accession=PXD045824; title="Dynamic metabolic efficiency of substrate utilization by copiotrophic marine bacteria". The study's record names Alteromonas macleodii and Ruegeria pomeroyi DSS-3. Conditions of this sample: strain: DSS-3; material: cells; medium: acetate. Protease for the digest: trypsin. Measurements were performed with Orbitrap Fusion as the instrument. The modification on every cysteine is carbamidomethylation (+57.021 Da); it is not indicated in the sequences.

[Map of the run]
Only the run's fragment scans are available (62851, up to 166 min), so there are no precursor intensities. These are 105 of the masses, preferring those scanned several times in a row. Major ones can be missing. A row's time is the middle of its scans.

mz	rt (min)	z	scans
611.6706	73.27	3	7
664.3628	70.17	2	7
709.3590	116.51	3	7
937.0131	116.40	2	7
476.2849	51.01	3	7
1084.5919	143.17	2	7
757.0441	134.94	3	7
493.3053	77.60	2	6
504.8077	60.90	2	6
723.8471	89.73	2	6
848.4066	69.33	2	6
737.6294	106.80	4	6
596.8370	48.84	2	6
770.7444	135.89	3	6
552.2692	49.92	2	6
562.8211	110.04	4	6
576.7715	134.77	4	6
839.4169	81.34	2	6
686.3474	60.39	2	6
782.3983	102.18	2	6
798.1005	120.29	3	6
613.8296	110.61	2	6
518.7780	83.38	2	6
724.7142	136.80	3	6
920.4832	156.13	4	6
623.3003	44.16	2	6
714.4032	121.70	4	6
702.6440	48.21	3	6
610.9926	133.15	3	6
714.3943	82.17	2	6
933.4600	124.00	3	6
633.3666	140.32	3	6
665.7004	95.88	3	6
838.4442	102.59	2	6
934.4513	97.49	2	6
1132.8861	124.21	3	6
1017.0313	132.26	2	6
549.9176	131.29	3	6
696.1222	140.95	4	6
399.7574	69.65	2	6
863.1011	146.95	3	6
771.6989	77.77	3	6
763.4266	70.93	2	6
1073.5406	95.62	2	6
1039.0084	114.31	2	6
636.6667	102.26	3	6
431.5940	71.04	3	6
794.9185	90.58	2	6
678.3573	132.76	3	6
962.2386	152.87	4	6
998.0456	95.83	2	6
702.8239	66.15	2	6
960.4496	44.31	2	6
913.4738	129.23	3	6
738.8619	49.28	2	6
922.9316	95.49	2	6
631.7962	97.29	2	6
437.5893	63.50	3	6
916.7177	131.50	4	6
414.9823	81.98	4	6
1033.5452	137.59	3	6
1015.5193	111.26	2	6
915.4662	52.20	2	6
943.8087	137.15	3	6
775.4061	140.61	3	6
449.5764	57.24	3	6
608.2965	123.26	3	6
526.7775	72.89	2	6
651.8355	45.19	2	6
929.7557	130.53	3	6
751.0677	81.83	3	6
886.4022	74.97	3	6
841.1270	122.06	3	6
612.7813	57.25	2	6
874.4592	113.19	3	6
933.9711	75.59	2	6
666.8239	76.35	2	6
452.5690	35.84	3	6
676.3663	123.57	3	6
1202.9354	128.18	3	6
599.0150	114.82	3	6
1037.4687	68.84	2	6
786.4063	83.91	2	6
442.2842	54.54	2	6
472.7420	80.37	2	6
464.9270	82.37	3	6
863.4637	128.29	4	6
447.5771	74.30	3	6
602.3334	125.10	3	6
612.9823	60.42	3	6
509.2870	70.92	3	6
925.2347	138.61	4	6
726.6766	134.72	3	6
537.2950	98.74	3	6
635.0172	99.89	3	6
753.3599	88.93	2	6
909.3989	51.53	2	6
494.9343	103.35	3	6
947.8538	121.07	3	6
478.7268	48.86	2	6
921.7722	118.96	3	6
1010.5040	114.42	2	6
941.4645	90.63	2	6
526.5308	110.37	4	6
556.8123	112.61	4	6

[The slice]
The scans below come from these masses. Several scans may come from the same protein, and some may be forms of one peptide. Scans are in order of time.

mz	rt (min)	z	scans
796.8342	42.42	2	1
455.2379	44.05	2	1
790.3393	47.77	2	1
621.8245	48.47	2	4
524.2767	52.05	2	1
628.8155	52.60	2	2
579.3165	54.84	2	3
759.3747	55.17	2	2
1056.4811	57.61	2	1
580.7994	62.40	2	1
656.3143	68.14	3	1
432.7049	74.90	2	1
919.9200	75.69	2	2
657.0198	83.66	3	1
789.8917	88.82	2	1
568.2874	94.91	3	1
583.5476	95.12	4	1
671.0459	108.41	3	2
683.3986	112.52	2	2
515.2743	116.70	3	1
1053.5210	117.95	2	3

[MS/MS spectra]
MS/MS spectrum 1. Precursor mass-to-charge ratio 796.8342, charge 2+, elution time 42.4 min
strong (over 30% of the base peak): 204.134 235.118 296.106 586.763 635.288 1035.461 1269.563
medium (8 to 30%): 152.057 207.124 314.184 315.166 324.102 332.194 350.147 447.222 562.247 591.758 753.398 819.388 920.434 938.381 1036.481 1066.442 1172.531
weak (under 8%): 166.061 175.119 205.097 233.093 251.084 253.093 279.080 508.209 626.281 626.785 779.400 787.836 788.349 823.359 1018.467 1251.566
Annotation: 204.134 y2; 332.194 y3; 447.222 y4; 562.247 y5; 819.388 y8; 920.434 y9; 1035.461 y10; 1172.531 y11; 586.763 y11^2+; 1269.563 y12; 635.288 y12^2+; 324.102 b2; 314.184 y3-H2O; 315.166 y3-NH3; 1251.566 y12-H2O; 626.281 y12-H2O^2+; 626.785 y12-NH3^2+; 296.106 a2; 787.836 precursor-H2O^2+; 207.124 internal-PH-CO; 235.118 internal-PH; 253.093 internal-HD; 350.147 internal-PHD
Peptide: CYPHDTGSIDDQGK, 99%
From: Histone deacetylase family protein (SPO3195, Q5LNK8)

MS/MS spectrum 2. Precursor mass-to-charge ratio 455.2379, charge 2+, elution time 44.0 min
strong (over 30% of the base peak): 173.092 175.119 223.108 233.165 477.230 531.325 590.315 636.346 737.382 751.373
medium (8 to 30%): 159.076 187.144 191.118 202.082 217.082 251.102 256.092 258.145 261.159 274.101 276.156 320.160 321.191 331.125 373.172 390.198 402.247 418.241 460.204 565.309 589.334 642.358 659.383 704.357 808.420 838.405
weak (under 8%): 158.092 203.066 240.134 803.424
Annotation: 276.156 y2; 390.198 y3; 477.230 y4; 590.315 y5; 737.382 y6; 808.420 y7; 173.092 b2; 320.160 b3; 258.145 y2-H2O; 373.172 y3-NH3; 460.204 y4-NH3; 202.082 internal-SN; 233.165 internal-FI-CO; 261.159 internal-FI; 331.125 internal-SNE
Peptide: TAFISNEK, 99%
From: Histone deacetylase family protein (SPO3195, Q5LNK8)
Probably mixed in: ASDAYNLR, charge 2, m/z 455.22; its peaks: 159.076 b2; 175.119 y1; 274.101 b3; 402.247 y3; 565.309 y4; 636.346 y5; 751.373 y6; 838.405 y7

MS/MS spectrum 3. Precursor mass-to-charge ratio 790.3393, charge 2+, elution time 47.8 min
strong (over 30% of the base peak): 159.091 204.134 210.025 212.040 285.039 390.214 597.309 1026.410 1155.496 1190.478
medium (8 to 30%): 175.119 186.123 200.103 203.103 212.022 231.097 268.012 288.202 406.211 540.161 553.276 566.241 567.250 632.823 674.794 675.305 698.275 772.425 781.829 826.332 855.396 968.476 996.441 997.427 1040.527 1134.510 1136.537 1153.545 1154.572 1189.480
Annotation: 204.134 y2; 390.214 y3; 553.276 y4; 996.441 y8; 567.250 y9^2+; 674.794 y11^2+; 231.097 b2; 698.275 b6; 826.332 b7; 1026.410 b9; 1189.480 b10; 186.123 y2-H2O; 203.103 a2; 200.103 internal-QA; 159.091 W immonium; 1190.478 b10 iso1
Peptide: TETNHDQAEYWGK via the M+1 peak, 90%
From: Methyltransferase, UbiE/COQ5 family (SPO2042, Q5LRT2)

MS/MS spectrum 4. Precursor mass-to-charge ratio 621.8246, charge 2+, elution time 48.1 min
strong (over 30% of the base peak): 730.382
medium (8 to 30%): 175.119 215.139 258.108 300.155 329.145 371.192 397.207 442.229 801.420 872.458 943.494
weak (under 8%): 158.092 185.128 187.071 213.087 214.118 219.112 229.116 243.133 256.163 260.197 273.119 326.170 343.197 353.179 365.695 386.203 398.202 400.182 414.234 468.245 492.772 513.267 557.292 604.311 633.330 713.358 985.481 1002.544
Annotation: 175.119 y1; 633.330 y7; 730.382 y8; 365.695 y8^2+; 801.420 y9; 872.458 y10; 943.494 y11; 187.071 b2; 300.155 b3; 371.192 b4; 442.229 b5; 513.267 b6; 158.092 y1-NH3; 713.358 y8-NH3; 353.179 b4-H2O; 343.197 a4; 414.234 a5; 185.128 internal-LA; 214.118 internal-AAA; 229.116 internal-DL; 256.163 internal-LAA; 398.202 internal-PGTAA
Peptide: ADLAAAPGTAASAR, 99%
From: Uncharacterized protein (SPO2223, Q5LRA6)

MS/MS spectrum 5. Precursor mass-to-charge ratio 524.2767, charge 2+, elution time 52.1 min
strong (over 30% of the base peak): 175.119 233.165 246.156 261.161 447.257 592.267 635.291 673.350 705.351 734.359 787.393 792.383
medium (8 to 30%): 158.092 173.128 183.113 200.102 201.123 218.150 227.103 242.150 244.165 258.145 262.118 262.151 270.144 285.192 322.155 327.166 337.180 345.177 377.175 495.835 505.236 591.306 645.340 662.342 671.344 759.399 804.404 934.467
Annotation: 218.150 y2; 447.257 y4; 673.350 y6; 337.180 y6^2+; 787.393 y7; 934.467 y8; 261.161 b2; 201.123 y2-NH3; 233.165 a2
Peptide: IFNPETQAK, 99%
From: Deoxyribodipyrimidine photo-lyase (HW564_11055, A0A850LI58)

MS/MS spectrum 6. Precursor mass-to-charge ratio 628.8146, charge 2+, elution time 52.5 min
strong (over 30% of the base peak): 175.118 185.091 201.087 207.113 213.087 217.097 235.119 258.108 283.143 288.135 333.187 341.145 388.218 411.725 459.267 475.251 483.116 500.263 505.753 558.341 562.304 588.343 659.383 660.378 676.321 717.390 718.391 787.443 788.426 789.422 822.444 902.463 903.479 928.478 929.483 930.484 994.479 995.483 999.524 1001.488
Annotation: 175.118 y1; 459.267 y4; 558.341 y5; 659.383 y6; 787.443 y7; 902.463 y8; 999.524 y9; 500.263 y9^2+; 258.108 b3; 341.145 internal-PDQ
Peptide: AADPDQTVLNGR, 99%
From: N-formylglutamate amidohydrolase (hutG, Q5LRD7)

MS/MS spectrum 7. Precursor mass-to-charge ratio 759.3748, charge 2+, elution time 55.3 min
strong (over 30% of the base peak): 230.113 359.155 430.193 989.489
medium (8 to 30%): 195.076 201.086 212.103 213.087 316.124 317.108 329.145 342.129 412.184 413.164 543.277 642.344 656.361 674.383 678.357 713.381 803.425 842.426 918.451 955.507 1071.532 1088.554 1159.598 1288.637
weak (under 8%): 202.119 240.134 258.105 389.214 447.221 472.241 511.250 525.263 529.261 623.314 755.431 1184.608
Annotation: 447.221 y5; 674.383 y7; 803.425 y8; 918.451 y9; 989.489 y10; 1088.554 y11; 1159.598 y12; 1288.637 y13; 230.113 b2; 359.155 b3; 430.193 b4; 529.261 b5; 1071.532 b10; 1184.608 b11; 316.124 y4-H2O; 317.108 y4-NH3; 212.103 b2-H2O; 213.087 b2-NH3; 342.129 b3-NH3; 412.184 b4-H2O; 413.164 b4-NH3; 511.250 b5-H2O; 202.119 a2; 201.086 internal-EA; 329.145 internal-QEA; 472.241 internal-DEKV
Peptide: TQEAVADEKVIGGNS, 99%
From: Phosphate ABC transporter, periplasmic phosphate-binding protein (pstS, Q5LS22)

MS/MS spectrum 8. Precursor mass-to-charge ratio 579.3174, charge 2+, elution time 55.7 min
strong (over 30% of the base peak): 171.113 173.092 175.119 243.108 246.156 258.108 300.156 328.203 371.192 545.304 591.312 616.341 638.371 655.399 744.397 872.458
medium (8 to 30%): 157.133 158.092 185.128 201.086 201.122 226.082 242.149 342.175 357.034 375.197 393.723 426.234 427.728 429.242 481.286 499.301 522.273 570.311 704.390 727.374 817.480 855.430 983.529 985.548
Annotation: 175.119 y1; 246.156 y2; 375.197 y3; 545.304 y5; 616.341 y6; 744.397 y7; 872.458 y8; 985.548 y9; 173.092 b2; 158.092 y1-NH3; 727.374 y7-NH3; 855.430 y8-NH3; 427.728 y8-H2O^2+; 570.311 precursor-H2O^2+; 157.133 internal-AL-CO; 171.113 internal-GI; 185.128 internal-AL; 201.086 internal-EA; 242.149 internal-LQ; 300.156 internal-GIE; 371.192 internal-AGIE
Peptide: TALQQAGIEAR, 99%
From: Deoxyribodipyrimidine photo-lyase (HW564_11055, A0A850LI58)
Probably mixed in: NQVLLGATGTGK, charge 2, m/z 579.83; its peaks: 243.108 b2; 342.175 b3; 591.312 y7; 704.390 y8; 817.480 y9

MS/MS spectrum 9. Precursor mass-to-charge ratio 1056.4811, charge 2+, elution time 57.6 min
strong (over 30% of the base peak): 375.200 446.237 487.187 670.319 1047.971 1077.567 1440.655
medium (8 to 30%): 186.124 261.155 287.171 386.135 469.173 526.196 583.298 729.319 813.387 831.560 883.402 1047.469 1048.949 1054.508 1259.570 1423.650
Annotation: 261.155 y2; 375.200 y3; 813.387 y6; 1047.469 precursor-H2O^2+; 1047.971 precursor-NH3^2+
Peptide: CNGESLRTFAYM[+15.9949]YKNNK, 60%
From: Uncharacterized protein (AVL55_14550, A0A126Q1Z0, Alteromonas macleodii), if the peptide is right

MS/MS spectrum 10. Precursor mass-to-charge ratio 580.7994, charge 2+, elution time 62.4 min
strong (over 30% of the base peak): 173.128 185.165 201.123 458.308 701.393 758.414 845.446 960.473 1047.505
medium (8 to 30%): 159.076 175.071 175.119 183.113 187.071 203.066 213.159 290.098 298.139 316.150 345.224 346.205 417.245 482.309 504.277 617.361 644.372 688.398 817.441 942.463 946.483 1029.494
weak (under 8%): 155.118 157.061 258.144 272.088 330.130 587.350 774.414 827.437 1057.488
Annotation: 175.119 y1; 345.224 y3; 458.308 y4; 587.350 y5; 644.372 y6; 701.393 y7; 758.414 y8; 845.446 y9; 960.473 y10; 1047.505 y11; 201.123 b2; 316.150 b3; 827.437 y9-H2O; 942.463 y10-H2O; 1029.494 y11-H2O; 183.113 b2-H2O; 298.139 b3-H2O; 173.128 a2; 159.076 internal-GE-CO; 175.071 internal-SD-CO; 187.071 internal-GE; 203.066 internal-SD; 272.088 internal-SDS-H2O; 290.098 internal-SDS
Peptide: LSDSGGGELGLR, 99%
From: Histone deacetylase family protein (SPO3195, Q5LNK8)
Probably mixed in: LVEEALSAAQK, charge 2, m/z 579.82; its peaks: 213.159 b2; 417.245 y4; 504.277 y5; 617.361 y6; 688.398 y7; 817.441 y8; 946.483 y9

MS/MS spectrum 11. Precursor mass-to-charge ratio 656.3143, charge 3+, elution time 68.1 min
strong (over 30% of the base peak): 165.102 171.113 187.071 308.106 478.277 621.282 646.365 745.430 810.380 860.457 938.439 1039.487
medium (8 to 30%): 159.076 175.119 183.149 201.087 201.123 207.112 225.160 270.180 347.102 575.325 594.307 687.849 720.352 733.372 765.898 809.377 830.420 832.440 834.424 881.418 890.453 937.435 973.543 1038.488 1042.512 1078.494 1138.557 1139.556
Annotation: 575.325 y5; 646.365 y6; 745.430 y7; 860.457 y8; 973.543 y9; 687.849 y13^2+; 765.898 y15^2+; 830.420 y16^2+; 308.106 b2; 347.102 internal-CEG
Peptide: FCEGVGENTIDVANASRK, 90%
From: Phosphate ABC transporter, periplasmic phosphate-binding protein (pstS, Q5LS22)

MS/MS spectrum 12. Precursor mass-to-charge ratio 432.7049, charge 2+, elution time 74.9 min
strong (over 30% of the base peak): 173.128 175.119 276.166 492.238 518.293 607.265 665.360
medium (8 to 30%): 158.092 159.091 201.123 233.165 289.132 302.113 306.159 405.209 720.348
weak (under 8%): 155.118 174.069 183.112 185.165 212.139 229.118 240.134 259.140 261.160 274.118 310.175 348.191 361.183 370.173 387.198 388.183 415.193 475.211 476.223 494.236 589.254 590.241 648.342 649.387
Annotation: 175.119 y1; 276.166 y2; 405.209 y3; 492.238 y4; 589.254 b6; 158.092 y1-NH3; 259.140 y2-NH3; 387.198 y3-H2O; 388.183 y3-NH3; 475.211 y4-NH3
Peptide: ESGVSETR, 95%
From: Deoxyribodipyrimidine photo-lyase (HW564_11055, A0A850LI58)

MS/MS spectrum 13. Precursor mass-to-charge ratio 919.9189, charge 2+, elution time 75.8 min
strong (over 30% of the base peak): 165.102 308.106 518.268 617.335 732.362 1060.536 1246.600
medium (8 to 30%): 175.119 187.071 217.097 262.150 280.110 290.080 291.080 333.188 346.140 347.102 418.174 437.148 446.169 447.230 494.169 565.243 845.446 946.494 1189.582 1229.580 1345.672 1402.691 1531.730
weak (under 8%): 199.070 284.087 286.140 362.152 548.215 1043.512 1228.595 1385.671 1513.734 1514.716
Against scan 11, this peptide measures about 128.10 Da lighter. Shared peaks include scan 11's b2. Moved by the same mass: that scan's y5 to 447.230 (y4 here), y6 to 518.268 (y5 here), y7 to 617.335 (y6 here), y8 to 732.362 (y7 here), y9 to 845.446 (y8 here).
Annotation: 175.119 y1; 262.150 y2; 333.188 y3; 447.230 y4; 518.268 y5; 617.335 y6; 732.362 y7; 845.446 y8; 946.494 y9; 1060.536 y10; 1189.582 y11; 1246.600 y12; 1345.672 y13; 1402.691 y14; 1531.730 y15; 308.106 b2; 437.148 b3; 494.169 b4; 1043.512 y10-NH3; 1228.595 y12-H2O; 1229.580 y12-NH3; 1385.671 y14-NH3; 1513.734 y15-H2O; 1514.716 y15-NH3; 280.110 a2; 187.071 internal-EG; 286.140 internal-EGV; 290.080 internal-CE; 347.102 internal-CEG; 446.169 internal-CEGV
Peptide: FCEGVGENTIDVANASR, 99%
From: Phosphate ABC transporter, periplasmic phosphate-binding protein (pstS, Q5LS22)

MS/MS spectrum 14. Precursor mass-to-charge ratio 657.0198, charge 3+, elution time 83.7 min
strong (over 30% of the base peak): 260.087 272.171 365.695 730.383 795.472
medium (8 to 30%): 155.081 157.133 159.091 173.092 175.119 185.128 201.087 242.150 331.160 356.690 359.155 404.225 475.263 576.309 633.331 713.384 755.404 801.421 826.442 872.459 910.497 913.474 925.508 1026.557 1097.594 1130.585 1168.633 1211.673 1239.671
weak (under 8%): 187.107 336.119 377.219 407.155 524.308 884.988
Against scan 4, this peptide measures about 726.40 Da heavier. Shared peaks include scan 4's y1, y7, y8, y8^2+, y9 and y10. Shifted by that mass: scan 4's b2 to 913.474 (b9 here), b3 to 1026.557 (b10 here), b4 to 1097.594 (b11 here), b5 to 1168.633 (b12 here), b6 to 1239.671 (b13 here).
Annotation: 175.119 y1; 404.225 y4; 475.263 y5; 576.309 y6; 633.331 y7; 730.383 y8; 365.695 y8^2+; 801.421 y9; 872.459 y10; 884.988 y19^2+; 201.087 b2; 913.474 b9; 1026.557 b10; 1097.594 b11; 1168.633 b12; 1239.671 b13; 356.690 y8-H2O^2+; 173.092 a2; 1211.673 a13; 155.081 internal-PG; 331.160 internal-TAAS
Peptide: AELSGLRADLAAAPGTAASAR, 99%
From: Uncharacterized protein (SPO2223, Q5LRA6)
Probably mixed in: IAGYDPVVIDPR, charge 2, m/z 657.86; its peaks: 185.128 b2; 242.150 b3; 272.171 y2; 795.472 y7; 910.497 y8; 1130.585 y10

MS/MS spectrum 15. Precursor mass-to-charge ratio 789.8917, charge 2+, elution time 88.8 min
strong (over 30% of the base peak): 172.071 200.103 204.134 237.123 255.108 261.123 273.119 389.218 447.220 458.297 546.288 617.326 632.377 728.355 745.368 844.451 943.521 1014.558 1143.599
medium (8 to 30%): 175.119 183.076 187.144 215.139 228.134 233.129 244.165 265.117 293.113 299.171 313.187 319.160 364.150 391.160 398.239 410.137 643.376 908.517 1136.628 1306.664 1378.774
Annotation: 204.134 y2; 319.160 y3; 447.220 y5; 546.288 y6; 617.326 y7; 844.451 y9; 943.521 y10; 1014.558 y11; 1143.599 y12; 1306.664 y13; 172.071 b2; 273.119 b3; 728.355 y8-NH3; 255.108 b3-H2O; 200.103 internal-QA; 228.134 internal-VQ; 237.123 internal-TY-CO; 265.117 internal-TY; 293.113 internal-YE; 299.171 internal-VQA; 364.150 internal-YEA; 398.239 internal-AVVQ
Peptide: GNTYEAVVQAVGADGK, 99%
From: Uncharacterized protein (SPO1364a, V5UYE9)

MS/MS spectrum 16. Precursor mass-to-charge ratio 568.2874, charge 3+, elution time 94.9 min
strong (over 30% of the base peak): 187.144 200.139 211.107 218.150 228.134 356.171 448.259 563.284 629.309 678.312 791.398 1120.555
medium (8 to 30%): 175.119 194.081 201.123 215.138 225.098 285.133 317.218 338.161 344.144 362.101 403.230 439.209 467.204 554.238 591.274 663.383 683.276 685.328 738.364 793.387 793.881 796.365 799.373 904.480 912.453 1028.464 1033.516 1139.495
Annotation: 218.150 y2; 317.218 y3; 448.259 y4; 563.284 y5; 678.312 y6; 791.398 y7; 904.480 y8; 1033.516 y9; 1120.555 y10; 629.309 y11^2+; 738.364 y13^2+; 228.134 b2; 799.373 b7; 912.453 b8; 201.123 y2-NH3; 793.387 y14-H2O^2+; 793.881 y14-NH3^2+; 211.107 b2-NH3; 200.139 a2; 225.098 internal-HS; 285.133 internal-FH; 344.144 internal-IDD; 356.171 internal-AFH; 362.101 internal-DDM
Peptide: VQAFHSELIDDMVAK, 99%
From: Histone deacetylase family protein (SPO3195, Q5LNK8)

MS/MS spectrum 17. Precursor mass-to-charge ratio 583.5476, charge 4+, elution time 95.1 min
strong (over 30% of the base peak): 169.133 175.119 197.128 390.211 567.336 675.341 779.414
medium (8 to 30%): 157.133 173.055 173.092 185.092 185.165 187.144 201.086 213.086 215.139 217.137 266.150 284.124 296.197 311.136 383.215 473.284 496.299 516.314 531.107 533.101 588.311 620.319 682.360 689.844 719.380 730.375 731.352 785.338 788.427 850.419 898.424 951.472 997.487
Annotation: 175.119 y1; 383.215 y3; 496.299 y4; 567.336 y5; 682.360 y6; 779.414 y7; 390.211 y7^2+; 173.055 b2; 284.124 internal-PDA; 296.197 internal-PVV
Peptide: GDSPVVLGMPHGGTFVPDAIHAR via the M+1 peak, 90%
From: N-formylglutamate amidohydrolase (hutG, Q5LRD7)

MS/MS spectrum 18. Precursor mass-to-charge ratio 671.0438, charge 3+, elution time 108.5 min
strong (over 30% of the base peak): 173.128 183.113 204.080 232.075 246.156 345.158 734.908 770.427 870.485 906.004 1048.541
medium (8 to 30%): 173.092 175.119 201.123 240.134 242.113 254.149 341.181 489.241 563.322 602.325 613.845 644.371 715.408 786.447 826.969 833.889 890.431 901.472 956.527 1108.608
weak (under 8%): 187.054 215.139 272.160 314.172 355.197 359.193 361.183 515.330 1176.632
Annotation: 175.119 y1; 515.330 y5; 644.371 y6; 563.322 y10^2+; 613.845 y11^2+; 734.908 y13^2+; 770.427 y14^2+; 826.969 y15^2+; 870.485 y16^2+; 906.004 y17^2+; 956.527 y18^2+; 201.123 b2; 272.160 b3; 359.193 b4; 1108.608 y10-NH3; 183.113 b2-H2O; 254.149 b3-H2O; 341.181 b4-H2O; 173.128 a2; 173.092 internal-TA; 215.139 internal-LT; 314.172 internal-IAE
Peptide: VTASIAELTPLRDEIAGVR, 99%
From: Uncharacterized protein (SPO2223, Q5LRA6)
Probably mixed in: CALMDDEKFDALLQDAR, charge 3, m/z 670.98; its peaks: 232.075 b2; 246.156 y2; 345.158 b3; 361.183 y3; 489.241 y4; 602.325 y5; 715.408 y6; 786.447 y7; 901.472 y8; 1048.541 y9; 1176.632 y10

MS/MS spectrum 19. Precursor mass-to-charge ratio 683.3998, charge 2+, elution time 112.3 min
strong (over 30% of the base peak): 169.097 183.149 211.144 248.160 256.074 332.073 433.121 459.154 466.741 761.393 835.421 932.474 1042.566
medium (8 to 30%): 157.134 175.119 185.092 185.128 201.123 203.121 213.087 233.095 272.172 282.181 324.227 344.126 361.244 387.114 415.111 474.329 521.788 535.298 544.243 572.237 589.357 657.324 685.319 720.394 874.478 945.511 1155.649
Annotation: 175.119 y1; 535.298 y5; 761.393 y7; 874.478 y8; 945.511 y9; 1042.566 y10; 521.788 y10^2+; 1155.649 y11; 211.144 b2; 324.227 b3; 183.149 a2; 282.181 internal-LPA
Peptide: LPLPALPEAAFAR, 99%
From: Adenosylcobinamide-GDP ribazoletransferase (cobS, Q5LTJ2)

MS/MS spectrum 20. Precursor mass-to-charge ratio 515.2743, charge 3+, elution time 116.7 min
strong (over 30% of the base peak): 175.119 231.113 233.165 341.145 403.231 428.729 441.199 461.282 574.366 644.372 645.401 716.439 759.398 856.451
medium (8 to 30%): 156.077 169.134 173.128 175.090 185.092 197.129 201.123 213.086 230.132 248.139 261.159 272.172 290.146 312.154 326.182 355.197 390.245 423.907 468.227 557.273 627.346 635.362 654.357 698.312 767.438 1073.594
Annotation: 175.119 y1; 290.146 y2; 403.231 y3; 644.372 y5; 759.398 y6; 856.451 y7; 428.729 y7^2+; 627.346 y5-NH3; 557.273 b6-H2O; 175.090 a2; 341.145 internal-PDQ
Peptide: MASLATLPDQLLDR, 90%
From: Uncharacterized protein (SPO2223, Q5LRA6)
Probably mixed in: QFPVDEIAALASRK, charge 3, m/z 515.62; its peaks: 390.245 y3; 461.282 y4; 574.366 y5; 645.401 y6; 716.439 y7; 1073.594 y10

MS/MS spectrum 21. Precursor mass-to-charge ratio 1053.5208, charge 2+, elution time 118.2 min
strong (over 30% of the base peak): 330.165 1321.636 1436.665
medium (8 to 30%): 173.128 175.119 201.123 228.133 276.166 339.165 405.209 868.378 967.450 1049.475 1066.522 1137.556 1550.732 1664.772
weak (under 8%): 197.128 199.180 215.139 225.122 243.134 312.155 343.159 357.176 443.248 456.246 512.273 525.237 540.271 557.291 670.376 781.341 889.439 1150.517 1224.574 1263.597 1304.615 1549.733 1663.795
Annotation: 175.119 y1; 276.166 y2; 405.209 y3; 781.341 y6; 868.378 y7; 967.450 y8; 1066.522 y9; 1137.556 y10; 1224.574 y11; 1321.636 y12; 1436.665 y13; 1549.733 y14; 1663.795 y15; 201.123 b2; 330.165 b3; 443.248 b4; 557.291 b5; 670.376 b6; 1304.615 y12-NH3; 312.155 b3-H2O; 540.271 b5-NH3; 173.128 a2; 215.139 internal-EL-CO; 225.122 internal-EL-H2O; 228.133 internal-LN; 243.134 internal-EL; 339.165 internal-ELN-H2O; 343.159 internal-NLD; 357.176 internal-ELN; 456.246 internal-VELN
Peptide: TVELNLDPSAVVSNFDETR, 99%
From: NAD-dependent protein deacylase (cobB, Q5LUS5)

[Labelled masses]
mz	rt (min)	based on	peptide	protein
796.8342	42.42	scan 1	CYPHDTGSIDDQGK	Histone deacetylase family protein (Q5LNK8)
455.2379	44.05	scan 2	TAFISNEK	Histone deacetylase family protein (Q5LNK8)
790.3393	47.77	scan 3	TETNHDQAEYWGK via the M+1 peak	Methyltransferase, UbiE/COQ5 family (Q5LRT2)
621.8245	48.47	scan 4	ADLAAAPGTAASAR	Uncharacterized protein (Q5LRA6)
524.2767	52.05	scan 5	IFNPETQAK	Deoxyribodipyrimidine photo-lyase (A0A850LI58)
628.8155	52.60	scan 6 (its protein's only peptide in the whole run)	AADPDQTVLNGR	hutG (rests on one peptide)
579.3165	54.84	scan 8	TALQQAGIEAR	Deoxyribodipyrimidine photo-lyase (A0A850LI58)
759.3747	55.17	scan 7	TQEAVADEKVIGGNS	pstS
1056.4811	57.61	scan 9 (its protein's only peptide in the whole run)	CNGESLRTFAYM[+15.9949]YKNNK (uncertain)	Uncharacterized protein (A0A126Q1Z0), if the peptide is right (rests on one peptide)
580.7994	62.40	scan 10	LSDSGGGELGLR	Histone deacetylase family protein (Q5LNK8)
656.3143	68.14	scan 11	FCEGVGENTIDVANASRK	pstS
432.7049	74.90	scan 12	ESGVSETR	Deoxyribodipyrimidine photo-lyase (A0A850LI58)
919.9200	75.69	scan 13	FCEGVGENTIDVANASR	pstS
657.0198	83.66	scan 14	AELSGLRADLAAAPGTAASAR	Uncharacterized protein (Q5LRA6)
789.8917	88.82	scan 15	GNTYEAVVQAVGADGK	Uncharacterized protein (V5UYE9)
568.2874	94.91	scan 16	VQAFHSELIDDMVAK	Histone deacetylase family protein (Q5LNK8)
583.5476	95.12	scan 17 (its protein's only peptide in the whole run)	GDSPVVLGMPHGGTFVPDAIHAR via the M+1 peak	hutG (rests on one peptide)
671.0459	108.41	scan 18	VTASIAELTPLRDEIAGVR	Uncharacterized protein (Q5LRA6)
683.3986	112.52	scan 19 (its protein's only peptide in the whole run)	LPLPALPEAAFAR	cobS (rests on one peptide)
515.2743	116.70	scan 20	MASLATLPDQLLDR	Uncharacterized protein (Q5LRA6)
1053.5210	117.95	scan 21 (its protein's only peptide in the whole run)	TVELNLDPSAVVSNFDETR	cobB (rests on one peptide)

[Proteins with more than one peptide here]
- Scans 1, 2, 10 and 16: 4 peptides of Histone deacetylase family protein (SPO3195, Q5LNK8). These scans cover residues 4-11, 89-100, 207-220 and 348-362 of its 364 residues.
- Scans 4, 14, 18 and 20: 4 peptides of Uncharacterized protein (SPO2223, Q5LRA6). These scans cover residues 46-85 and 104-117 of its 143 residues.
- Scans 5, 8 and 12: 3 peptides of Deoxyribodipyrimidine photo-lyase (HW564_11055, A0A850LI58). These scans cover residues 2-9, 118-128 and 403-411 of its 485 residues.
- Scans 6 and 17: 2 peptides of N-formylglutamate amidohydrolase (hutG, Q5LRD7). These scans cover residues 9-31 and 188-199 of its 271 residues.
- Scans 7, 11 and 13: 3 peptides of Phosphate ABC transporter, periplasmic phosphate-binding protein (pstS, Q5LS22). These scans cover residues 69-86 and 332-346 of its 346 residues.